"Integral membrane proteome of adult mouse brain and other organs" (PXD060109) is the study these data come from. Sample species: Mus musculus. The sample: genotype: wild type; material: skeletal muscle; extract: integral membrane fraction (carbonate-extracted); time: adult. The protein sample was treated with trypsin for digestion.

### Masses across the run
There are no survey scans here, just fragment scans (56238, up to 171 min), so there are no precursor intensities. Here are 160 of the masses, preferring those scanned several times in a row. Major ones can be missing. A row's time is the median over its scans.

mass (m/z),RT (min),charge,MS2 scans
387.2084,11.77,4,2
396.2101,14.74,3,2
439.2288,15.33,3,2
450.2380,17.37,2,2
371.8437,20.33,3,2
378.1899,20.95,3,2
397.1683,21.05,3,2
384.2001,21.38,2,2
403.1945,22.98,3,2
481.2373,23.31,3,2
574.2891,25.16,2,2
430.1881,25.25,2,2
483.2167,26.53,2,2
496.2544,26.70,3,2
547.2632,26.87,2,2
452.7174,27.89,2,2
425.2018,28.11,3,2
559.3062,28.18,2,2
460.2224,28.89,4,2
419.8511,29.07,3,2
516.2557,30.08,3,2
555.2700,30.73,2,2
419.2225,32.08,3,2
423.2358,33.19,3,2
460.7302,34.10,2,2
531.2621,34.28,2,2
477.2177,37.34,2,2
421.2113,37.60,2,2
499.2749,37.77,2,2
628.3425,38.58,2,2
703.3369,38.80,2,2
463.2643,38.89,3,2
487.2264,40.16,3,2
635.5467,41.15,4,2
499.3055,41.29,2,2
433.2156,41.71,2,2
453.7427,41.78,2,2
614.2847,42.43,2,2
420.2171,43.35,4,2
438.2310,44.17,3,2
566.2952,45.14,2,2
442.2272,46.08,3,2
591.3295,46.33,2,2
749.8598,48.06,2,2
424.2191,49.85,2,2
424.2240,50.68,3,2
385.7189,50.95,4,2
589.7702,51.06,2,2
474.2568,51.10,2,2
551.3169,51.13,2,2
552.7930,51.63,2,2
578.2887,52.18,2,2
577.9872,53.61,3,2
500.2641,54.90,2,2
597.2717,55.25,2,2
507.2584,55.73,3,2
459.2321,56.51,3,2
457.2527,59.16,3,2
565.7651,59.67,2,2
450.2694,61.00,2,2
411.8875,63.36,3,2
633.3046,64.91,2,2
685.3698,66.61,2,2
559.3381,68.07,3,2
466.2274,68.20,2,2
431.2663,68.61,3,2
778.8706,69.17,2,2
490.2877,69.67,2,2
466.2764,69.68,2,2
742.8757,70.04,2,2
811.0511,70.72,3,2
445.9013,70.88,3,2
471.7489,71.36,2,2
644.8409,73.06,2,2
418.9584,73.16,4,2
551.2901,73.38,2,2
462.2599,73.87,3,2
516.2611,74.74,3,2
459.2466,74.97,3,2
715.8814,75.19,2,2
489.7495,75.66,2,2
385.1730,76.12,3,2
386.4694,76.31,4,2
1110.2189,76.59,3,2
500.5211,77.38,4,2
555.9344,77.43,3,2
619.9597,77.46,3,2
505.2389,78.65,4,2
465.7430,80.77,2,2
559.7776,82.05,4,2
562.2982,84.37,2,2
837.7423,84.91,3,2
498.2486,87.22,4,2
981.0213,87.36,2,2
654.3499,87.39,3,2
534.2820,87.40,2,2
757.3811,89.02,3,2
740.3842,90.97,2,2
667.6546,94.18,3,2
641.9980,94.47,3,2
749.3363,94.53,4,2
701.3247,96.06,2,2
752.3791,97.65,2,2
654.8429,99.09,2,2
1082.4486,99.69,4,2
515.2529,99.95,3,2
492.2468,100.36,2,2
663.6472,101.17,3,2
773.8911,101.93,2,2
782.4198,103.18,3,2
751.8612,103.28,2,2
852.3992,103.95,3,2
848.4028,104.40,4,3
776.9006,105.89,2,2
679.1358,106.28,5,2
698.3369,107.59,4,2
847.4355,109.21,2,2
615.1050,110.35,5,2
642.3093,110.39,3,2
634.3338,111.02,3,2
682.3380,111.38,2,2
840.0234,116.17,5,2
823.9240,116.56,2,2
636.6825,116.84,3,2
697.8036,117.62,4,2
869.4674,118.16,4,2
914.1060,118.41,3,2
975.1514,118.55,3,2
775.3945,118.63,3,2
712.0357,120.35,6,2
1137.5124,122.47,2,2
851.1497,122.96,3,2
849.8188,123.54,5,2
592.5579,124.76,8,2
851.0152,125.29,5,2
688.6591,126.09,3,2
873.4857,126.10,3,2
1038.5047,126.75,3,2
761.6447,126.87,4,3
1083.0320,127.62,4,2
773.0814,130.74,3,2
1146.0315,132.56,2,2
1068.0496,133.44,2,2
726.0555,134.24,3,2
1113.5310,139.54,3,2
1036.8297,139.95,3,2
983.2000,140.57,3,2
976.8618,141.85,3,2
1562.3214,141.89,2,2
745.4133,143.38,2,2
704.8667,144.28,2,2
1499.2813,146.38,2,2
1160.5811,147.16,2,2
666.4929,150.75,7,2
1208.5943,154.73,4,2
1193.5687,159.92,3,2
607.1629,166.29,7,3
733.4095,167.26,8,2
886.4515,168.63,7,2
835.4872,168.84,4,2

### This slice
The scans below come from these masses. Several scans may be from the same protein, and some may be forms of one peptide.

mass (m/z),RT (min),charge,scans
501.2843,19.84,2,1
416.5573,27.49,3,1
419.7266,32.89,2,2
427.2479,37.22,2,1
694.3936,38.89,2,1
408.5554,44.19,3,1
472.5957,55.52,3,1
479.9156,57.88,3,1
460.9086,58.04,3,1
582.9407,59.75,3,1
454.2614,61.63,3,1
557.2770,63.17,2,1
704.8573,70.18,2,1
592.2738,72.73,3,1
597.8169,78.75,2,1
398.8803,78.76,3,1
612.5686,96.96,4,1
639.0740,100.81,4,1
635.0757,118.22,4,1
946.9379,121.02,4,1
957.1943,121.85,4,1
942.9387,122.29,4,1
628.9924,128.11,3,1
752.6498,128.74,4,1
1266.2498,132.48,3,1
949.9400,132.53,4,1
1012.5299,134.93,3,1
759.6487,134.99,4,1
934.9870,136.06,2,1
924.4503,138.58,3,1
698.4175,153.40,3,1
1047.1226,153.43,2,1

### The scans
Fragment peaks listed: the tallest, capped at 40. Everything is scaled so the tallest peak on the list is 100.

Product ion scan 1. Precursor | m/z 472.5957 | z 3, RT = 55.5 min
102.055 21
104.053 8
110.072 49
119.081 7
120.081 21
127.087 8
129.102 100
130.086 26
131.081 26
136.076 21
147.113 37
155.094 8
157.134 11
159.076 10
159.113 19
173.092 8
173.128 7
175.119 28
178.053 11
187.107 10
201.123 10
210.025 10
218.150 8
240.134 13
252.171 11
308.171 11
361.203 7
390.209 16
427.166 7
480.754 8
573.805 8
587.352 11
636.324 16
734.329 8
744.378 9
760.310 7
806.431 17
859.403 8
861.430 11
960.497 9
Explained peaks:
y1 +K	147.113
y3 +VD	361.203
y7	861.430
y8 +V	960.497
y8^2	480.754
y10^2 +SV	573.805
y1-NH3	130.086
b2-H2O	252.171
a1	129.102
immonium E	102.055
ID: [Formyl]-KLSVVDQEKVDK, 0.20 or K[Formyl]LSVVDQEKVDK, 0.15 or other, 0.65

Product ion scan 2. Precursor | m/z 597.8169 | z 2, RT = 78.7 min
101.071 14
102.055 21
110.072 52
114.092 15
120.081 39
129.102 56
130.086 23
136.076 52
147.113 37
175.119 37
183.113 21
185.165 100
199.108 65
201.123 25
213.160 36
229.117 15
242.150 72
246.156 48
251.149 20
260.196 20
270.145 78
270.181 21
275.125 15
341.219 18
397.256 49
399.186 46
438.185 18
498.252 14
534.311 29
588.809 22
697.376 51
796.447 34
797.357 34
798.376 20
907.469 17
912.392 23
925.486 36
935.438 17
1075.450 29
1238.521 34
Explained peaks:
y1 +K	147.113
y2 +L	260.196
y3 +H	397.256
y4 +H	534.311
y5 +Y	697.376
y6 +V	796.447
y7 +E	925.486
b2 +[Formyl]-IG	199.108
b3 +A	270.145
b4 +E	399.186
b5 +V	498.252
b7 +YH	798.376
b8 +H	935.438
y1-H2O	129.102
y1-NH3	130.086
y7-H2O	907.469
a1	114.092
a3	242.150
prec-H2O^2	588.809
internal-EV-CO	201.123
internal-EV	229.117
internal-HL	251.149
internal-HH	275.125
internal-YHH	438.185
immonium E	102.055
immonium H	110.072
immonium Y	136.076
ID: [Formyl]-IGAEVYHHLK, 0.90

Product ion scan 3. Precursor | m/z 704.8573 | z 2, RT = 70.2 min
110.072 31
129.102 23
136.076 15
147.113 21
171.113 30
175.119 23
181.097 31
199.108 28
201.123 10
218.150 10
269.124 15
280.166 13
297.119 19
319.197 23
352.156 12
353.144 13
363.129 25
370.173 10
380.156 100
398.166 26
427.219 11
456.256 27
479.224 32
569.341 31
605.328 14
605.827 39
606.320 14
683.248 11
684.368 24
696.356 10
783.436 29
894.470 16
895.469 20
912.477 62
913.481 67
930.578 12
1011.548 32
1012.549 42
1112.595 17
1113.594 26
Explained peaks:
y1 +K	147.113
y2 +A	218.150
y3 +T	319.197
y4 +H	456.256
y5 +L	569.341
y6 +D	684.368
y7 +V	783.436
y8 +E	912.477
y9 +V	1011.548
y10 +T	1112.595
y11^2 +P	605.328
b3 +[Formyl]-GNP	297.119
b4 +T	398.166
y1-H2O	129.102
y2-NH3	201.123
y8-H2O	894.470
b4-H2O	380.156
b5-H2O	479.224
a3	269.124
a4	370.173
internal-PT-CO	171.113
internal-PT-H2O	181.097
internal-PT	199.108
internal-PTVE	427.219
immonium H	110.072
y8+i	913.481
ID: [Formyl]-GNPTVEVDLHTAK, 0.90

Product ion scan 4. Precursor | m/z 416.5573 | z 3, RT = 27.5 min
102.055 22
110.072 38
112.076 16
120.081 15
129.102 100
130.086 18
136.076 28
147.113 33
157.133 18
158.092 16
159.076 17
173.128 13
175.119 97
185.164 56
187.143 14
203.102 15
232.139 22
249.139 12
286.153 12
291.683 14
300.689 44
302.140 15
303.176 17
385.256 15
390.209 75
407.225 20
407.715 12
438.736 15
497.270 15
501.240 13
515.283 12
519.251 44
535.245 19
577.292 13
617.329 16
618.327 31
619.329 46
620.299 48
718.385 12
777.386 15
Explained peaks:
y1 +R	175.119
y2 +G	232.139
y3 +A	303.176
y4 +S	390.209
y5 +E	519.251
y6 +T	620.299
b4	515.283
y1-NH3	158.092
y3-NH3	286.153
y5-H2O	501.240
y6-NH3^2	302.140
b4-H2O	497.270
b4-H2O^2	249.139
immonium E	102.055
ID: KK[Formyl]ETITESAGR, 0.60 or KKET[Formyl]ITESAGR, 0.20 or [Formyl]-KKETITESAGR, 0.05 or other, 0.15

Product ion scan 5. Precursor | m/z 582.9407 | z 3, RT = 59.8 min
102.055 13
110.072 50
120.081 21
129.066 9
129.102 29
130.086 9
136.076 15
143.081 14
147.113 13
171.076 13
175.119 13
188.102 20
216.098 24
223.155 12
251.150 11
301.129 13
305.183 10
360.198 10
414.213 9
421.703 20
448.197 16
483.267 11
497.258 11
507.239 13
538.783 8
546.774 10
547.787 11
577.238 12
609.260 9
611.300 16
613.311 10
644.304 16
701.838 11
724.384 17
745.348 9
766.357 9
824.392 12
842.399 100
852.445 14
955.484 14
Explained peaks:
y1 +K	147.113
y3 +AS	305.183
y5 +SD	507.239
y6 +H	644.304
y7 +T	745.348
y8 +P	842.399
y8^2	421.703
y9 +I	955.484
y10^2 +H	546.774
y12^2 +FY	701.838
y13^2 +E	766.357
b2 +NT	216.098
y1-H2O	129.102
y1-NH3	130.086
y8-H2O	824.392
a2	188.102
internal-HI-CO	223.155
internal-HI	251.150
internal-YH	301.129
internal-YHI	414.213
internal-FYH	448.197
internal-EFYH	577.238
internal-PTHSDA	609.260
immonium E	102.055
immonium H	110.072
immonium F	120.081
immonium Y	136.076
ID: NTEFYHIPTHSDASK, 0.99

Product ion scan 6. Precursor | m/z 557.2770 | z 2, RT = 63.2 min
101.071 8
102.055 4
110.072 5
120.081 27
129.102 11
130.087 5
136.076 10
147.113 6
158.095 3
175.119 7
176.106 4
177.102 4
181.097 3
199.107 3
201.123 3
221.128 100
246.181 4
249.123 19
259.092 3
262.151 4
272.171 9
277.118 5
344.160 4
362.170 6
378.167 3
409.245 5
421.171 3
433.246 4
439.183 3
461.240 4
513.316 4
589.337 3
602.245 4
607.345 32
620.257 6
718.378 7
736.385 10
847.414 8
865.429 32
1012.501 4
Explained peaks:
y1 +K	147.113
y2 +V	246.181
y3 +Y	409.245
y5 +PT	607.345
y6 +E	736.385
y7 +E	865.429
y8 +F	1012.501
b2 +TF	249.123
b3 +E	378.167
y1-H2O	129.102
y1-NH3	130.087
y5-H2O	589.337
y6-H2O	718.378
y7-H2O	847.414
a2	221.128
internal-PT-H2O	181.097
internal-PT	199.107
internal-EE	259.092
internal-FE	277.118
internal-PTY-H2O	344.160
internal-PTY	362.170
internal-PTYV	461.240
immonium E	102.055
immonium F	120.081
immonium Y	136.076
ID: TFEEPTYVK, 0.99

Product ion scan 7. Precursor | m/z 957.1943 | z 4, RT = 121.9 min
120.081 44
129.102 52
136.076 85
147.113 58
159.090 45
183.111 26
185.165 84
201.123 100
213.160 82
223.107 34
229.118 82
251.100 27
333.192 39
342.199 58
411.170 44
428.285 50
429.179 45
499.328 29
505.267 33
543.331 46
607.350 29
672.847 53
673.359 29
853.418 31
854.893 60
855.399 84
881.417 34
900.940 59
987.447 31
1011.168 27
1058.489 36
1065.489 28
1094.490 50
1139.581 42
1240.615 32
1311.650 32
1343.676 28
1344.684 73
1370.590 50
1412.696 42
Explained peaks:
y1 +K	147.113
y5	607.350
y14^2	881.417
y17^2 +HGC[Carbamidomethyl]	1058.489
b2 +EV	229.118
y1-H2O	129.102
b4-H2O	429.179
a2	201.123
immonium F	120.081
immonium Y	136.076
immonium W	159.090
ID: EVMSVSYASTNLEWLHGC[Carbamidomethyl]PPPYH[Carbamidomethyl]TFEEPTYVK, 0.25 or EVMSVSYASTNLEWLHGC[Carbamidomethyl]PPPYHTFE[Carbamidomethyl]EPTYVK, 0.05 or EVMSVSYASTNLEWLHGC[Carbamidomethyl]PPPYHTFEE[Carbamidomethyl]PTYVK, 0.05 or other, 0.65

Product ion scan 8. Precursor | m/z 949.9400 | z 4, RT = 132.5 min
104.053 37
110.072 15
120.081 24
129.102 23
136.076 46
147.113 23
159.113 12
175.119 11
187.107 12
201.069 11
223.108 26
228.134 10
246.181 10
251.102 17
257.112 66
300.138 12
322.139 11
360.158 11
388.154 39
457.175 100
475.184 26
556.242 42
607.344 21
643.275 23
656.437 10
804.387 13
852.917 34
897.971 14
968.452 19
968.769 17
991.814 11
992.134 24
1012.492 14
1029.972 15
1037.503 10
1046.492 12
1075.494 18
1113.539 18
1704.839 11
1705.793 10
Explained peaks:
y1 +K	147.113
y2 +V	246.181
y5 +PTY	607.344
y8 +FEE	1012.492
y9 +T	1113.539
y13^2	804.387
y14 +P	1704.839
y14^2	852.917
y17^2 +HGC[Carbamidomethyl]	1029.972
y25^3	991.814
b2 +[Formyl]-EV	257.112
b3 +M	388.154
b4 +S	475.184
y1-H2O	129.102
b4-H2O	457.175
b5-H2O	556.242
b6-H2O	643.275
a3	360.158
internal-SV-CO	159.113
internal-SV	187.107
internal-SY-CO	223.108
internal-NL	228.134
internal-SY	251.102
internal-SYA	322.139
immonium M	104.053
immonium H	110.072
immonium F	120.081
immonium Y	136.076
ID: [Formyl]-EVMSVSYASTNLEWLHGC[Carbamidomethyl]PPPYHTFEEPTYVK, 0.40 or other, 0.60

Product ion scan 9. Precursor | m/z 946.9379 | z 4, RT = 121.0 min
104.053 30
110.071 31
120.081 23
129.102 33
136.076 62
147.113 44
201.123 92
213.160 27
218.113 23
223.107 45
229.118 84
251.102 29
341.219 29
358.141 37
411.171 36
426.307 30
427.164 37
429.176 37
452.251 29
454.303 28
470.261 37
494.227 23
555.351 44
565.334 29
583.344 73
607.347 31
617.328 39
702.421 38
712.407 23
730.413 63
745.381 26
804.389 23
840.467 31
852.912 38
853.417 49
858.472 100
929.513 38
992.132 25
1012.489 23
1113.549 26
Explained peaks:
y1 +K	147.113
y5	607.347
y8 +FEE	1012.489
y9 +T	1113.549
y13^2	804.389
y14^2 +P	852.912
b2 +EV	229.118
y1-H2O	129.102
b3-H2O	358.141
a2	201.123
immonium M	104.053
immonium H	110.071
immonium F	120.081
immonium Y	136.076
y14^2+i	853.417
ID: EVM[Oxidation]SVSYASTNLEWLHGC[Carbamidomethyl]PPPYHTFEEPTYVK, 0.30 or other, 0.70

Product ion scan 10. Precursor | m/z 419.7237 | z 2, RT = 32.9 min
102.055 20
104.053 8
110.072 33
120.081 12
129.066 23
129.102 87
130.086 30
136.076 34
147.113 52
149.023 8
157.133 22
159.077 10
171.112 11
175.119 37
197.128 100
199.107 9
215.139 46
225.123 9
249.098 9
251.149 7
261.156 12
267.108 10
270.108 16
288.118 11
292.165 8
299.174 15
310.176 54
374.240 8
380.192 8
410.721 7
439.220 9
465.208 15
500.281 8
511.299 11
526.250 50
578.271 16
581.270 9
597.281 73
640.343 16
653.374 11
Explained peaks:
y1 +K	147.113
y2 +N	261.156
y3 +I	374.240
y4 +H	511.299
y5 +E	640.343
b2 +[Formyl]-AV	199.107
b4 +EH	465.208
y1-H2O	129.102
y1-NH3	130.086
a2	171.112
prec-H2O^2	410.721
internal-EHI	380.192
immonium E	102.055
immonium H	110.072
ID: [Formyl]-AVEHINK, 0.85 or other, 0.15

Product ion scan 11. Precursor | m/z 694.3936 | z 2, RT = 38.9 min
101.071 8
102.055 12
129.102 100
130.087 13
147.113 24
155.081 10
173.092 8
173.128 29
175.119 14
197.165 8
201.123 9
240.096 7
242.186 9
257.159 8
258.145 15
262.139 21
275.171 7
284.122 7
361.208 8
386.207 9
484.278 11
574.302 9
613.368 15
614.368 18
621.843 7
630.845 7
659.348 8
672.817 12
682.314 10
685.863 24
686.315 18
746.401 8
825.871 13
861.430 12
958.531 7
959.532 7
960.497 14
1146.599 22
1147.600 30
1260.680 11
Explained peaks:
y1 +K	147.113
y2 +D	262.139
y3 +V	361.208
y6 +QEK	746.401
y7 +D	861.430
y8 +V	960.497
y10 +SV	1146.599
b2 +KL	242.186
y1-H2O	129.102
y1-NH3	130.087
immonium Q	101.071
immonium E	102.055
y10+i	1147.600
ID: KLSVVDQEKVDK, 0.99

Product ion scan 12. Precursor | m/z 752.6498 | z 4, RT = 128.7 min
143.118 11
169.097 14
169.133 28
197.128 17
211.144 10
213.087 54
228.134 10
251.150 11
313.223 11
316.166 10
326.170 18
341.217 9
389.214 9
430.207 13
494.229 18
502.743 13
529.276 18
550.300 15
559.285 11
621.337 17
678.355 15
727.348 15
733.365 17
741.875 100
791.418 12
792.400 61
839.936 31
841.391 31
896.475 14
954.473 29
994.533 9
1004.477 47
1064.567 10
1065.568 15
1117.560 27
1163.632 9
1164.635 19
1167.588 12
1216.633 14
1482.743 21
Explained peaks:
y4	389.214
y8	727.348
y9 +N	841.391
y10 +I	954.473
y12 +NV	1167.588
y15 +PAF	1482.743
y15^2	741.875
y17^2 +PV	839.936
y18^2 +L	896.475
b2 +HI	251.150
b5 +ADL	550.300
b6 +A	621.337
b7 +G	678.355
b8 +N	792.400
b10 +PD	1004.477
b10^2	502.743
b11 +L	1117.560
b11^2	559.285
b12 +V	1216.633
y15-NH3^2	733.365
b10-NH3^2	494.229
internal-PA	169.097
internal-PV-CO	169.133
internal-PV	197.128
internal-LP	211.144
internal-PD	213.087
internal-IN	228.134
internal-PAF	316.166
internal-PDL	326.170
internal-PAFN	430.207
internal-PAFNV	529.276
ID: HIADLAGNPDLVLPVPAFNVINGGSHAGNK, 0.99

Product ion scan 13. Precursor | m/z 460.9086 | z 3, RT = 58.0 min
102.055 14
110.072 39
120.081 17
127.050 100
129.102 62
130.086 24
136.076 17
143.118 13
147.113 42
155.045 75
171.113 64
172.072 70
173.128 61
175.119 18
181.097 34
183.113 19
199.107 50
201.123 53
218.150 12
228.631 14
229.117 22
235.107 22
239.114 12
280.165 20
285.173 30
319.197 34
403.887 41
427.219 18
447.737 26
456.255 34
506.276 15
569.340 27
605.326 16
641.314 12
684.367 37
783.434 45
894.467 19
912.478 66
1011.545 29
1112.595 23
Against scan 3, the neutral mass is about 28.00 Da lighter. Shared peaks include scan 3's y4, y5, y6, y7, y8, y9, y10 and y11^2.
Explained peaks:
y1 +K	147.113
y2 +A	218.150
y3 +T	319.197
y4 +H	456.255
y4^2	228.631
y5 +L	569.340
y5^2	285.173
y6 +D	684.367
y7 +V	783.434
y8 +E	912.478
y9 +V	1011.545
y9^2	506.276
y10 +T	1112.595
y11^2 +P	605.326
y11^3	403.887
b2 +GN	172.072
y1-H2O	129.102
y1-NH3	130.086
y2-NH3	201.123
y8-H2O	894.467
y8-H2O^2	447.737
b2-NH3	155.045
internal-PT-CO	171.113
internal-PT-H2O	181.097
internal-PT	199.107
internal-VE	229.117
internal-HT	239.114
internal-PTVE	427.219
internal-PTVEVD	641.314
immonium E	102.055
immonium H	110.072
ID: GNPTVEVDLHTAK, 0.99

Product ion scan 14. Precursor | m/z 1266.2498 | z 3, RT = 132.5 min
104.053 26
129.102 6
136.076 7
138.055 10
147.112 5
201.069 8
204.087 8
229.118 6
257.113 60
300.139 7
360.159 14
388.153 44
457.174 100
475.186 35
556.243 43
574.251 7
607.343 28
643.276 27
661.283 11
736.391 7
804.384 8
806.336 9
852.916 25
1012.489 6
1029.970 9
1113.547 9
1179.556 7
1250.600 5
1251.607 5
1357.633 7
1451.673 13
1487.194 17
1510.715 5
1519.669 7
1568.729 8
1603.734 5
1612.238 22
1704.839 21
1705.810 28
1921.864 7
Compared with scan 6, the neutral mass is about 2683.19 Da heavier. Shared peaks include scan 6's y1, y5, y6 and y8.
Explained peaks:
y1 +K	147.112
y5	607.343
y6 +E	736.391
y8 +FE	1012.489
y9 +T	1113.547
y10 +H	1250.600
y12 +PY	1510.715
y13^2 +P	804.384
y14 +P	1704.839
y14^2	852.916
y16 +GC[Carbamidomethyl]	1921.864
y17^2 +H	1029.970
y19^2 +WL	1179.556
y22^2 +NLE	1357.633
y24^2 +ST	1451.673
y25^2 +A	1487.194
y26^2 +Y	1568.729
y27^2 +S	1612.238
b2 +[Formyl]-EV	257.113
b3 +M	388.153
b4 +S	475.186
b5 +V	574.251
b6 +S	661.283
y1-H2O	129.102
y27-NH3^2	1603.734
b4-H2O	457.174
b5-H2O	556.243
b6-H2O	643.276
b7-H2O	806.336
a2	229.118
a3	360.159
immonium M	104.053
immonium Y	136.076
y10+i	1251.607
ID: [Formyl]-EVMSVSYASTNLEWLHGC[Carbamidomethyl]PPPYHTFEEPTYVK, 0.90

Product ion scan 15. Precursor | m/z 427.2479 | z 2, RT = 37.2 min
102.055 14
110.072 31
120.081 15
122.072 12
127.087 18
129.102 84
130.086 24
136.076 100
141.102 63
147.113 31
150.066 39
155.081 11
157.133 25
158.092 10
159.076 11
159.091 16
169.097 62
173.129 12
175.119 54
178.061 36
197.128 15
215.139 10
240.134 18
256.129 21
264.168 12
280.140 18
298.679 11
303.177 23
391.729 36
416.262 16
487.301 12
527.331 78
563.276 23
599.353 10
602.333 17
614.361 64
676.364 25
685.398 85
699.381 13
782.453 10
Explained peaks:
y1 +R	175.119
y5	527.331
y5^2	264.168
y6 +S	614.361
y7 +A	685.398
y8 +P	782.453
y8^2	391.729
b2 +AP	169.097
b3 +A	240.134
y1-NH3	158.092
y6-H2O^2	298.679
a2	141.102
internal-AS	159.076
internal-PAS	256.129
ID: APASPAAIR, 0.99

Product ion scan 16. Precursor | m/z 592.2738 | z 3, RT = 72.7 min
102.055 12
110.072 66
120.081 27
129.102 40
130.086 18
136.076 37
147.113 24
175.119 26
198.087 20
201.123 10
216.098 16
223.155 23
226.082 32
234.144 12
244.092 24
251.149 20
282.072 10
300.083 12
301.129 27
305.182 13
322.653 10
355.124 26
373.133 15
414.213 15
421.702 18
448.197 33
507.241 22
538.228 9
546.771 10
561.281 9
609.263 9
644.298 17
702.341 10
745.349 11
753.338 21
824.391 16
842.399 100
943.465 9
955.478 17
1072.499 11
Against scan 5, this peptide measures about 28.00 Da heavier. The peaks in common include scan 5's y3, y5, y6, y7, y8, y8^2, y9 and y10^2. Moved by the same mass: that scan's b2 to 244.092.
Explained peaks:
y1 +K	147.113
y2 +S	234.144
y3 +A	305.182
y5 +SD	507.241
y6 +H	644.298
y6^2	322.653
y7 +T	745.349
y8 +P	842.399
y8^2	421.702
y9 +I	955.478
y10^2 +H	546.771
b2 +[Formyl]-NT	244.092
b3 +E	373.133
y1-H2O	129.102
y1-NH3	130.086
y8-H2O	824.391
b2-H2O	226.082
b3-H2O	355.124
a2	216.098
internal-HI-CO	223.155
internal-HI	251.149
internal-YH	301.129
internal-YHI	414.213
internal-FYH	448.197
internal-PTHSD	538.228
internal-FYHI	561.281
internal-PTHSDA	609.263
immonium E	102.055
immonium H	110.072
immonium F	120.081
immonium Y	136.076
ID: [Formyl]-NTEFYHIPTHSDASK, 0.85 or other, 0.15

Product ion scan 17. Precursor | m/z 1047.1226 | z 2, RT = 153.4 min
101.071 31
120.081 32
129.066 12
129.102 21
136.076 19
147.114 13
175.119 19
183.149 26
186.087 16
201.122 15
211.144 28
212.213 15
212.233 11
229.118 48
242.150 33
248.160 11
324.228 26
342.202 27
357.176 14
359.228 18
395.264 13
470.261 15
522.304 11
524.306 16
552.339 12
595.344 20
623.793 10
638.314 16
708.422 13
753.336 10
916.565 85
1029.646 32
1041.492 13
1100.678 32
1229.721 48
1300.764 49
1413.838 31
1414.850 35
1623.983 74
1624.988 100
Explained peaks:
y1 +R	175.119
y4 +SFL	522.304
y8	916.565
y9 +L	1029.646
y10 +A	1100.678
y11 +E	1229.721
y12 +A	1300.764
y13 +L	1413.838
y15 +PI	1623.983
b2 +LD	229.118
b3 +L	342.202
b4 +Q	470.261
a2	201.122
internal-PI-CO	183.149
internal-PI	211.144
internal-LQ	242.150
internal-PIL	324.228
internal-DLQ	357.176
internal-PILA	395.264
internal-PILAE	524.306
internal-PILAEA	595.344
immonium Q	101.071
immonium F	120.081
y13+i	1414.850
y15+i	1624.988
ID: LDLQPILAEALPILASFLR, 0.99

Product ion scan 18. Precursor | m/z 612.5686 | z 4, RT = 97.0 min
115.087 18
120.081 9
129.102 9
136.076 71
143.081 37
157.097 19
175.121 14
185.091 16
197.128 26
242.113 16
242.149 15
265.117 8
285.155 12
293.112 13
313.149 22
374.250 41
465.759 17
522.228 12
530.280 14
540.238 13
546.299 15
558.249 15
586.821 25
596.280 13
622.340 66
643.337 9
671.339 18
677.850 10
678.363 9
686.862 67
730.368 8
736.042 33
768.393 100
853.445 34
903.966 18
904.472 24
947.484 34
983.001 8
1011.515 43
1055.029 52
Explained peaks:
y1 +R	175.121
y3 +KA	374.250
y5 +GD	546.299
y8^2 +LRD	465.759
y9^2 +E	530.280
y10^2 +L	586.821
y11^2 +A	622.340
y12^2 +E	686.862
y13^2 +Y	768.393
y15^2 +GI	853.445
y16^2 +T	903.966
y17^2 +S	947.484
y18^2 +A	983.001
y19^2 +G	1011.515
y20^2 +S	1055.029
y21^3 +P	736.042
b2 +AA	143.081
b3 +V	242.149
y12-H2O^2	677.850
a2	115.087
internal-PS-CO	157.097
internal-PS	185.091
internal-VP	197.128
internal-PSG	242.113
internal-YE-CO	265.117
internal-YE	293.112
internal-PSGA	313.149
immonium Y	136.076
y16^2+i	904.472
ID: AAVPSGASTGIYEALELRDGDKAR, 0.99

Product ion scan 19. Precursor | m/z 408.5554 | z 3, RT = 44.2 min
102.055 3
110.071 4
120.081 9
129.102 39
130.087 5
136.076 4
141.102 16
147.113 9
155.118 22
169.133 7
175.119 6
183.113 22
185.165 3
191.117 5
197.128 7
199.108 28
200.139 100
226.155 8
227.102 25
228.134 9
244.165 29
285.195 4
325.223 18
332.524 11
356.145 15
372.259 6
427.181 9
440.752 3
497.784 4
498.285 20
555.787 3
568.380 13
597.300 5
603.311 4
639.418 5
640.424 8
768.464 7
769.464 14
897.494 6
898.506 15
Explained peaks:
y1 +K	147.113
b2 +[Carbamidomethyl]-IG	228.134
y1-H2O	129.102
y1-NH3	130.087
a2	200.139
immonium E	102.055
immonium H	110.071
immonium Y	136.076
ID: [Carbamidomethyl]-IGAEVYHHLK, 0.15 or QYERKM[Oxidation]KPK, 0.10 or IGAEVYH[Carbamidomethyl]HLK, 0.10 or IGAEVYHH[Carbamidomethyl]LK, 0.10 or other, 0.55

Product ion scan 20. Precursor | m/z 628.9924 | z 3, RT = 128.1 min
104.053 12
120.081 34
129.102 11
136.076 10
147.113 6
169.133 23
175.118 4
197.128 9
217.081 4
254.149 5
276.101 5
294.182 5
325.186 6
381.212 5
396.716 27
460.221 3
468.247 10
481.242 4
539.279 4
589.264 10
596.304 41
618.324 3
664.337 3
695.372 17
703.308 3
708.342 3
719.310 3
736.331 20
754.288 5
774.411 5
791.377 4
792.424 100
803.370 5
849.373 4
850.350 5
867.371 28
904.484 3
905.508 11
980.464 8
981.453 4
Explained peaks:
y1 +K	147.113
y2 +F	294.182
y3 +S	381.212
y4 +S	468.247
y5 +A	539.279
y6 +G	596.304
y7 +V	695.372
y8 +P	792.424
y8^2	396.716
y9 +L	905.508
b4	460.221
b5 +E	589.264
b6 +F	736.331
b7 +M	867.371
b8 +I	980.464
y1-H2O	129.102
y8-H2O	774.411
b6-NH3	719.310
b7-CH4SO	803.370
b7-H2O	849.373
b7-NH3	850.350
a6	708.342
internal-PV-CO	169.133
internal-PV	197.128
internal-PVG	254.149
internal-M[Oxidation]Q	276.101
internal-PVGA	325.186
immonium M	104.053
immonium F	120.081
ID: LAM[Oxidation]QEFMILPVGASSFK, 0.99

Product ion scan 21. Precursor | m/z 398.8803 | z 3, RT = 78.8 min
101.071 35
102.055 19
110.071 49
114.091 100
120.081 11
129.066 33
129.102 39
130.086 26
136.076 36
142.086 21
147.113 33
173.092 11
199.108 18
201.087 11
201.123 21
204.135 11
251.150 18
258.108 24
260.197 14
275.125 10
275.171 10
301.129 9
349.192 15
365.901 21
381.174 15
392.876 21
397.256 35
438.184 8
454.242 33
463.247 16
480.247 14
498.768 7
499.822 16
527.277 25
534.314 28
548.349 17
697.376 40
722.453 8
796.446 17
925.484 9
Same neutral mass as scan 2, at another charge and at about the same time. Shared peaks include scan 2's b2, y1, y2, y3, y4, y5, y6 and y7.
Explained peaks:
y1 +K	147.113
y2 +L	260.197
y3 +H	397.256
y4 +H	534.314
y5 +Y	697.376
y5^2	349.192
y6 +V	796.446
y7 +E	925.484
y7^2	463.247
y8^2 +A	498.768
y9^2 +G	527.277
b1 +[Formyl]-I	142.086
b2 +G	199.108
y1-H2O	129.102
y1-NH3	130.086
y7-H2O^2	454.242
b4-H2O	381.174
b5-H2O	480.247
a1	114.091
prec-H2O^3	392.876
internal-GA-CO	101.071
internal-GA	129.066
internal-AE-CO	173.092
internal-AE	201.087
internal-HL	251.150
internal-GAE	258.108
internal-HH	275.125
internal-YH	301.129
immonium E	102.055
immonium H	110.071
immonium Y	136.076
ID: [Formyl]-IGAEVYHHLK, 0.80 or other, 0.20

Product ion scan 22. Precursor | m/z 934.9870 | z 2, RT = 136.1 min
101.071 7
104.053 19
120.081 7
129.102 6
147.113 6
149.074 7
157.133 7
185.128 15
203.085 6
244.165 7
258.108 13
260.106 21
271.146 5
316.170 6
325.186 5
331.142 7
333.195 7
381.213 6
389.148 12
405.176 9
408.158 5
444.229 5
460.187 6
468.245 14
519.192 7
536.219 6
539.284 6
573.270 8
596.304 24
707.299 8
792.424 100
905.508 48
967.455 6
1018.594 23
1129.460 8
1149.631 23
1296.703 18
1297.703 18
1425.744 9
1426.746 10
Compared with scan 20, this peptide measures about 16.00 Da lighter. Recurring here: scan 20's y1, y3, y4, y5, y6, y8 and y9. Moved by the same mass: that scan's b4 to 444.229, b5 to 573.270.
Explained peaks:
y1 +K	147.113
y3 +SF	381.213
y4 +S	468.245
y5 +A	539.284
y6 +G	596.304
y8 +PV	792.424
y9 +L	905.508
y10 +I	1018.594
y11 +M	1149.631
y12 +F	1296.703
y13 +E	1425.744
b2 +LA	185.128
b3 +M	316.170
b4 +Q	444.229
b5 +E	573.270
y1-H2O	129.102
a2	157.133
internal-AM	203.085
internal-QE	258.108
internal-MQ	260.106
internal-PVGA	325.186
internal-AMQ	331.142
internal-MQE	389.148
internal-QEF	405.176
internal-EFM	408.158
internal-AMQE	460.187
internal-MQEF	536.219
immonium Q	101.071
immonium M	104.053
immonium F	120.081
y12+i	1297.703
y13+i	1426.746
ID: LAMQEFMILPVGASSFK, 0.99

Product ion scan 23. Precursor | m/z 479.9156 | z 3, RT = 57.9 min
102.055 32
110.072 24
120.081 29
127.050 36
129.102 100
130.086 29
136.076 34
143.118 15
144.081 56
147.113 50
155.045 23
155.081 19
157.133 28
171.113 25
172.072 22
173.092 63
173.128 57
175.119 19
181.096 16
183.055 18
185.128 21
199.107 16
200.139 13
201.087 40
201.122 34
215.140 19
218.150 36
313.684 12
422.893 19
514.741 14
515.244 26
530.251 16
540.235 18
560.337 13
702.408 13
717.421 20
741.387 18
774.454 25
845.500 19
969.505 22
Against scan 13, the neutral mass is about 57.02 Da heavier. Shared peaks include scan 13's b2, y1 and y2. Moved by the same mass, divided by the ion's charge: that scan's y5^2 to 313.684, y6 to 741.387, y8 to 969.505, y11^3 to 422.893.
Explained peaks:
y1 +K	147.113
y2 +A	218.150
y5^2 +LH[Carbamidomethyl]T	313.684
y6 +D	741.387
y8 +EV	969.505
y11^3 +PTV	422.893
b2 +GN	172.072
y1-H2O	129.102
y1-NH3	130.086
y2-H2O	200.139
y2-NH3	201.122
b2-NH3	155.045
immonium E	102.055
immonium H	110.072
ID: GNPTVEVDLH[Carbamidomethyl]TAK, 0.70 or other, 0.30

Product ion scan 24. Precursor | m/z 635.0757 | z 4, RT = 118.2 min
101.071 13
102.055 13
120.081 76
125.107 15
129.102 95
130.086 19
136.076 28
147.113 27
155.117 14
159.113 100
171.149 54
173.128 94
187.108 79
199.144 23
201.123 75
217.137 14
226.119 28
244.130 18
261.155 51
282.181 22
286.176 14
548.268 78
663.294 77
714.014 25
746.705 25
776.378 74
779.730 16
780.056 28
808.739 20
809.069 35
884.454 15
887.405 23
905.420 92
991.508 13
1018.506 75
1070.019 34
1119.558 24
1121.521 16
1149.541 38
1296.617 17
Explained peaks:
y1 +K	147.113
y2 +N	261.155
y5 +GTE	548.268
y6 +D	663.294
y7 +L	776.378
y8 +E	905.420
y9 +I	1018.506
y10 +M	1149.541
y11 +F	1296.617
y18^2	1070.019
y19^2 +V	1119.558
y19^3	746.705
y20^3 +V	779.730
y21^3 +S	808.739
b2 +LS	201.123
y1-H2O	129.102
y1-NH3	130.086
y2-NH3	244.130
y8-H2O	887.405
b3-H2O	282.181
a2	173.128
internal-SV-CO	159.113
internal-VV-CO	171.149
internal-SV	187.108
internal-VV	199.144
internal-SVV	286.176
immonium Q	101.071
immonium E	102.055
immonium F	120.081
y21^3+i	809.069
ID: LSVVDQEKVDKFMIELDGTENK, 0.99

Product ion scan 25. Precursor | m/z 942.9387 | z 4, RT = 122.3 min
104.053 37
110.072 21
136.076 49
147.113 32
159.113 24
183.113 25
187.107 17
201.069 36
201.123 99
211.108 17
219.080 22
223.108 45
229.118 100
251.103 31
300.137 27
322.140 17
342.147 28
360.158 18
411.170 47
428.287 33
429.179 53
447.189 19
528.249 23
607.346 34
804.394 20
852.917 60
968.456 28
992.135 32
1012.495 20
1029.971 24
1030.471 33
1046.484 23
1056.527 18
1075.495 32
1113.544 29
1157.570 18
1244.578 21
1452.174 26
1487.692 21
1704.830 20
Relative to scan 14, this peptide measures about 28.00 Da lighter. The peaks in common include that scan's y1, y5, y8, y9, y13^2, y14, y14^2 and y17^2. Moved by the same mass: scan 14's b2 to 229.118, b3 to 360.158, b4 to 447.189.
Explained peaks:
y1 +K	147.113
y5	607.346
y8 +FEE	1012.495
y9 +T	1113.544
y13^2	804.394
y14 +P	1704.830
y14^2	852.917
y17^2 +HGC[Carbamidomethyl]	1029.971
b2 +EV	229.118
b3 +M	360.158
b4 +S	447.189
b2-H2O	211.108
b3-H2O	342.147
b4-H2O	429.179
b5-H2O	528.249
a2	201.123
internal-SV-CO	159.113
internal-SV	187.107
internal-MS-H2O	201.069
internal-MS	219.080
internal-SY-CO	223.108
internal-SY	251.103
internal-SYA	322.140
immonium M	104.053
immonium H	110.072
immonium Y	136.076
y17^2+i	1030.471
ID: EVMSVSYASTNLEWLHGC[Carbamidomethyl]PPPYHTFEEPTYVK, 0.90

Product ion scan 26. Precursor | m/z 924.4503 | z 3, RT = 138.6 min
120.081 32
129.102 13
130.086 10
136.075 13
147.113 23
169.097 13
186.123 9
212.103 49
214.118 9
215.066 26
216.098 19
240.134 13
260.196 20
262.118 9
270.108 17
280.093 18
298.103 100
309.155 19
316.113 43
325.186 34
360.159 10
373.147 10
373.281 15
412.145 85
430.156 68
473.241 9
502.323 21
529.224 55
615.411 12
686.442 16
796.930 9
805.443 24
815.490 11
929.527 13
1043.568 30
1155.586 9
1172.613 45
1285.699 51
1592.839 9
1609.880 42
Explained peaks:
y1 +K	147.113
y2 +L	260.196
y3 +L	373.281
y4 +E	502.323
y5 +L	615.411
y6 +A	686.442
y7 +E	815.490
y8 +N	929.527
y9 +N	1043.568
y10 +E	1172.613
y11 +L	1285.699
y14 +PNI	1609.880
y14^2	805.443
b2 +[Formyl]-DA	215.066
b3 +T	316.113
b4 +N	430.156
b5 +V	529.224
y1-H2O	129.102
y1-NH3	130.086
y10-NH3	1155.586
y14-NH3	1592.839
y14-NH3^2	796.930
b3-H2O	298.103
b4-H2O	412.145
internal-AP	169.097
internal-NV-CO	186.123
internal-PN	212.103
internal-NV	214.118
internal-TN	216.098
internal-GGF	262.118
internal-PNI	325.186
immonium F	120.081
ID: [Formyl]-DATNVGDEGGFAPNILENNEALELLK, 0.90

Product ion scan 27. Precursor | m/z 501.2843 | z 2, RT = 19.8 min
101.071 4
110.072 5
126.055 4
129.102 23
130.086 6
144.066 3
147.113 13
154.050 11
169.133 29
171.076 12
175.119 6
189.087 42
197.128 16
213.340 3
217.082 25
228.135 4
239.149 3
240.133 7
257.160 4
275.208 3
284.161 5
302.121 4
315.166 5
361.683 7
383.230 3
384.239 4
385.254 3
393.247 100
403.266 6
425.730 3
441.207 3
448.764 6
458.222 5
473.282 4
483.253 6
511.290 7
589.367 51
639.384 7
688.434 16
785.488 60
Explained peaks:
y1 +K	147.113
y2 +K	275.208
y3 +Q	403.266
y5 +SV	589.367
y6 +V	688.434
y7 +P	785.488
y7^2	393.247
b2 +SE	217.082
y1-H2O	129.102
y1-NH3	130.086
y3-H2O	385.254
y7-H2O^2	384.239
y8-H2O^2	448.764
a2	189.087
internal-PV-CO	169.133
internal-PV	197.128
internal-VQ	228.135
internal-QK	257.160
internal-PVS	284.161
internal-SVQ	315.166
internal-PVSV	383.230
internal-PVSVQ	511.290
internal-PVSVQK	639.384
immonium Q	101.071
ID: SEPVSVQKK, 0.99

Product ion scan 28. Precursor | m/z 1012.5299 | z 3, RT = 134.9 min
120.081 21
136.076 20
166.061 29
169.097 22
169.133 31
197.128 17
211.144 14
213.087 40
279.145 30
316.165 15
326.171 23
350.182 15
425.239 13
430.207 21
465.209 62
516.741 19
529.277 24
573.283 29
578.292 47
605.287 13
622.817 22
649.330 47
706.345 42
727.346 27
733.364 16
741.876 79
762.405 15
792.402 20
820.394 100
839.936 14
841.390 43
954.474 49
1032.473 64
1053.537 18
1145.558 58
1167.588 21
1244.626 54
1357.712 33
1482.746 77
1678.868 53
Relative to scan 12, the neutral mass is about 28.00 Da heavier. Shared peaks include scan 12's y8, y9, y10, y12, y15, y15^2 and y17^2. Moved by the same mass: scan 12's b2 to 279.145, b5 to 578.292, b6 to 649.330, b7 to 706.345, b8 to 820.394.
Explained peaks:
y8	727.346
y9 +N	841.390
y10 +I	954.474
y11 +V	1053.537
y12 +N	1167.588
y15 +PAF	1482.746
y15^2	741.876
y17 +PV	1678.868
y17^2	839.936
b1 +[Formyl]-H	166.061
b2 +I	279.145
b3 +A	350.182
b4 +D	465.209
b5 +L	578.292
b6 +A	649.330
b7 +G	706.345
b8 +N	820.394
b10 +PD	1032.473
b10^2	516.741
b11 +L	1145.558
b11^2	573.283
b12 +V	1244.626
b12^2	622.817
b13 +L	1357.712
y15-NH3^2	733.364
b6-H2O^2	316.165
a8	792.402
internal-PA	169.097
internal-PV-CO	169.133
internal-PV	197.128
internal-LP	211.144
internal-PD	213.087
internal-PDL	326.171
internal-PDLV	425.239
internal-PAFN	430.207
internal-PAFNV	529.277
immonium F	120.081
ID: [Formyl]-HIADLAGNPDLVLPVPAFNVINGGSHAGNK, 0.85 or other, 0.15

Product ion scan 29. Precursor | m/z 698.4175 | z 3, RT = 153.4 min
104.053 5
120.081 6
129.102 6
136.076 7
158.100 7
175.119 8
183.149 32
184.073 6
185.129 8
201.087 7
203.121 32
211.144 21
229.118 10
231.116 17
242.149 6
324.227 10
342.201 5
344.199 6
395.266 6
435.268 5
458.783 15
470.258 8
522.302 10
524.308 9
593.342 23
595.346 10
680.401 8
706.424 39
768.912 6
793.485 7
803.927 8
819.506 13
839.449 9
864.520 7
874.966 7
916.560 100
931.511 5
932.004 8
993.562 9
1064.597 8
Same neutral mass as scan 17, at another charge and at about the same time. The peaks in common include scan 17's b2, b3, b4, y1, y4 and y8.
Explained peaks:
y1 +R	175.119
y3 +FL	435.268
y4 +S	522.302
y5 +A	593.342
y6 +L	706.424
y7 +I	819.506
y8 +P	916.560
y8^2	458.783
b2 +LD	229.118
b3 +L	342.201
b4 +Q	470.258
b6 +PI	680.401
b7 +L	793.485
b8 +A	864.520
b9 +E	993.562
b10 +A	1064.597
internal-PI-CO	183.149
internal-LA	185.129
internal-AE	201.087
internal-PI	211.144
internal-LQ	242.149
internal-PIL	324.227
internal-PILA	395.266
internal-PILAE	524.308
internal-PILAEA	595.346
immonium F	120.081
ID: LDLQPILAEALPILASFLR, 0.99

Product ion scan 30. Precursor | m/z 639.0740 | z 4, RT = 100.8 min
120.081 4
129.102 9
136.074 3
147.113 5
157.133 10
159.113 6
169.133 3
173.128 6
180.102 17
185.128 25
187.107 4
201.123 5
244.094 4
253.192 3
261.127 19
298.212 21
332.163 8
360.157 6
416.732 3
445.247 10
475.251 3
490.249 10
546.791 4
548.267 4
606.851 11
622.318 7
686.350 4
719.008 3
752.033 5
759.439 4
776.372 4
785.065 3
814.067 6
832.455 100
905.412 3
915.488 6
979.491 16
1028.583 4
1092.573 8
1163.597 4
Against scan 24, the neutral mass is about 15.99 Da heavier. The peaks in common include scan 24's b2, y1, y5, y7 and y8. Shifted by that mass, divided by the ion's charge: that scan's y19^3 to 752.033, y20^3 to 785.065, y21^3 to 814.067.
Explained peaks:
y1 +K	147.113
y5	548.267
y7 +LD	776.372
y8 +E	905.412
y18^3	719.008
y19^3 +V	752.033
y20^3 +V	785.065
y21^3 +S	814.067
b2 +LS	201.123
y1-H2O	129.102
b12-NH3^2	686.350
a2	173.128
immonium F	120.081
ID: LSVVDQEKVDKFM[Oxidation]IELDGTENK, 0.90
Probably co-isolated: IALM[Oxidation]PLFQAEK (2+, m/z 638.85): b2 185.128, b3 298.212, b4 445.247, y4 475.251, y5 622.318, y7 832.455, y8 979.491, y9 1092.573

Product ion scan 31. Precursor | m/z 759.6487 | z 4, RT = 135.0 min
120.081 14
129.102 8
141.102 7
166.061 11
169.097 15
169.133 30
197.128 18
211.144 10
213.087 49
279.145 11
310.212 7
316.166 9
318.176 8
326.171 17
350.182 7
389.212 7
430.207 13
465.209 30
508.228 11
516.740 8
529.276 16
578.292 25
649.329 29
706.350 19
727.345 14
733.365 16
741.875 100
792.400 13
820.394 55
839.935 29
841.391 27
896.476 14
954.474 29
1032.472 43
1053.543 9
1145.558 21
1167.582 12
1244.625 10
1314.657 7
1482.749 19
The same neutral mass as scan 28, at another charge and at about the same time. Recurring here: that scan's y8, y9, y10, y11, y12, y15, y15^2 and y17^2.
Explained peaks:
y3 +GNK	318.176
y4 +A	389.212
y8	727.345
y9 +N	841.391
y10 +I	954.474
y11 +V	1053.543
y12 +N	1167.582
y13 +F	1314.657
y15 +PA	1482.749
y15^2	741.875
y17^2 +PV	839.935
y18^2 +L	896.476
b1 +[Formyl]-H	166.061
b2 +I	279.145
b3 +A	350.182
b4 +D	465.209
b5 +L	578.292
b6 +A	649.329
b7 +G	706.350
b8 +N	820.394
b10 +PD	1032.472
b10^2	516.740
b11 +L	1145.558
b12 +V	1244.625
y1-H2O	129.102
y15-NH3^2	733.365
b6-H2O^2	316.166
b10-NH3^2	508.228
a8	792.400
internal-PA-CO	141.102
internal-PA	169.097
internal-PV-CO	169.133
internal-PV	197.128
internal-LP	211.144
internal-PD	213.087
internal-VLP	310.212
internal-PDL	326.171
internal-PAFN	430.207
internal-PAFNV	529.276
immonium F	120.081
ID: [Formyl]-HIADLAGNPDLVLPVPAFNVINGGSHAGNK, 0.85 or other, 0.15

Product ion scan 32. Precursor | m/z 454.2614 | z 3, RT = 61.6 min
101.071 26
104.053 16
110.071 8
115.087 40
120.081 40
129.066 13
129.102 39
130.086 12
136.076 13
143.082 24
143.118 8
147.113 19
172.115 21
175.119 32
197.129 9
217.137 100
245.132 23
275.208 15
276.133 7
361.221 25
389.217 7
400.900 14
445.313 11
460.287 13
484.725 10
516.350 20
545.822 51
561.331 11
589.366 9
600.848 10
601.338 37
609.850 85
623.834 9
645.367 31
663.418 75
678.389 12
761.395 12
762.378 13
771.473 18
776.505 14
Explained peaks:
y1 +R	175.119
y3 +SV	361.221
y4 +V	460.287
y5 +T	561.331
y7 +PL	771.473
y9^2 +YR	545.822
y10^2 +Q	609.850
y11^2 +A	645.367
b2 +AA	143.082
y10-H2O^2	600.848
y10-NH3^2	601.338
a2	115.087
immonium Q	101.071
immonium Y	136.076
ID: AAQYRPLTVSVR, 0.99
Probably co-isolated: MIFAGIKK (2+, m/z 454.28): y1 147.113, b2 245.132, y2 275.208, y4 445.313, y5 516.350, y6 663.418, y7 776.505

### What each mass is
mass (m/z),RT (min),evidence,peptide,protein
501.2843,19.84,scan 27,SEPVSVQKK,a variant or close relative of Pdlim5
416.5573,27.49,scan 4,KK[Formyl]ETITESAGR (site uncertain),Tmco1
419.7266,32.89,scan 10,[Formyl]-AVEHINK,Eno3 (or a close relative)
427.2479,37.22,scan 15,APASPAAIR,Cand2
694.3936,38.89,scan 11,KLSVVDQEKVDK,Eno3
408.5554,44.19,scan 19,[Carbamidomethyl]-IGAEVYHHLK (only a guess),"Eno3, if the peptide is right"
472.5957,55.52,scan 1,[Formyl]-KLSVVDQEKVDK (only a guess),"Eno3, if the peptide is right"
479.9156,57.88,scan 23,GNPTVEVDLH[Carbamidomethyl]TAK (uncertain),"Eno3, if the peptide is right"
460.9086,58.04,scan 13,GNPTVEVDLHTAK,Eno3
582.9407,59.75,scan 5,NTEFYHIPTHSDASK,Pdlim5
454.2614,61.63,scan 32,AAQYRPLTVSVR,Epb42
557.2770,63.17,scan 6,TFEEPTYVK,Mtco1
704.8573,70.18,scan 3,[Formyl]-GNPTVEVDLHTAK,Eno3
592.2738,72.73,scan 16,[Formyl]-NTEFYHIPTHSDASK,Pdlim5
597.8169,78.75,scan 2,[Formyl]-IGAEVYHHLK,Eno3
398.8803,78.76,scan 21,[Formyl]-IGAEVYHHLK (uncertain),"Eno3, if the peptide is right"
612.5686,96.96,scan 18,AAVPSGASTGIYEALELRDGDKAR,Eno3
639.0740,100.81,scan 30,LSVVDQEKVDKFM[Oxidation]IELDGTENK,Eno3
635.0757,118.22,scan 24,LSVVDQEKVDKFMIELDGTENK,Eno3
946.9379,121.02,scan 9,EVM[Oxidation]SVSYASTNLEWLHGC[Carbamidomethyl]PPPYHTFEEPTYVK (only a guess),"Mtco1, if the peptide is right"
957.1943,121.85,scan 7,EVMSVSYASTNLEWLHGC[Carbamidomethyl]PPPYH[Carbamidomethyl]TFEEPTYVK (only a guess),"Mtco1, if the peptide is right"
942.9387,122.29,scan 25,EVMSVSYASTNLEWLHGC[Carbamidomethyl]PPPYHTFEEPTYVK,Mtco1
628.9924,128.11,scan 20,LAM[Oxidation]QEFMILPVGASSFK,Eno3
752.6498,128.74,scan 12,HIADLAGNPDLVLPVPAFNVINGGSHAGNK,Eno3
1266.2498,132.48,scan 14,[Formyl]-EVMSVSYASTNLEWLHGC[Carbamidomethyl]PPPYHTFEEPTYVK,Mtco1
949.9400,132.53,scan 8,[Formyl]-EVMSVSYASTNLEWLHGC[Carbamidomethyl]PPPYHTFEEPTYVK (only a guess),"Mtco1, if the peptide is right"
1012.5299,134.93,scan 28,[Formyl]-HIADLAGNPDLVLPVPAFNVINGGSHAGNK,Eno3
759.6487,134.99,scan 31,[Formyl]-HIADLAGNPDLVLPVPAFNVINGGSHAGNK,Eno3
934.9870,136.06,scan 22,LAMQEFMILPVGASSFK,Eno3
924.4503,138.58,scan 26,[Formyl]-DATNVGDEGGFAPNILENNEALELLK,Eno3
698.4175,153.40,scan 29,LDLQPILAEALPILASFLR,Cand2
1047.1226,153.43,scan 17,LDLQPILAEALPILASFLR,Cand2

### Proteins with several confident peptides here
- Scans 2, 3, 10, 11, 12, 13, 18, 20, 22, 24, 26, 28, 30 and 31: 9 peptides of Beta-enolase (Eno3, P21550). These scans cover residues 16-28, 33-56, 65-71, 81-103, 133-179, 184-193 and 203-228 of its 434 residues. 1 of the peptides could also come from a close relative. Scans 1, 19, 21 and 23 may belong here too.
- Scans 5, 16 and 27: 2 peptides of PDZ and LIM domain protein 5 (Pdlim5, Q8CI51) or of its close relatives.
- Scans 6, 14 and 25: 2 peptides of Cytochrome c oxidase subunit 1 (Mtco1, P00397). These scans cover residues 481-512 of its 514 residues. Scans 7, 8 and 9 may belong here too.
- Scans 15, 17 and 29: 2 peptides of Cullin-associated NEDD8-dissociated protein 2 (Cand2, Q6ZQ73). These scans cover residues 227-235 and 643-661 of its 1235 residues.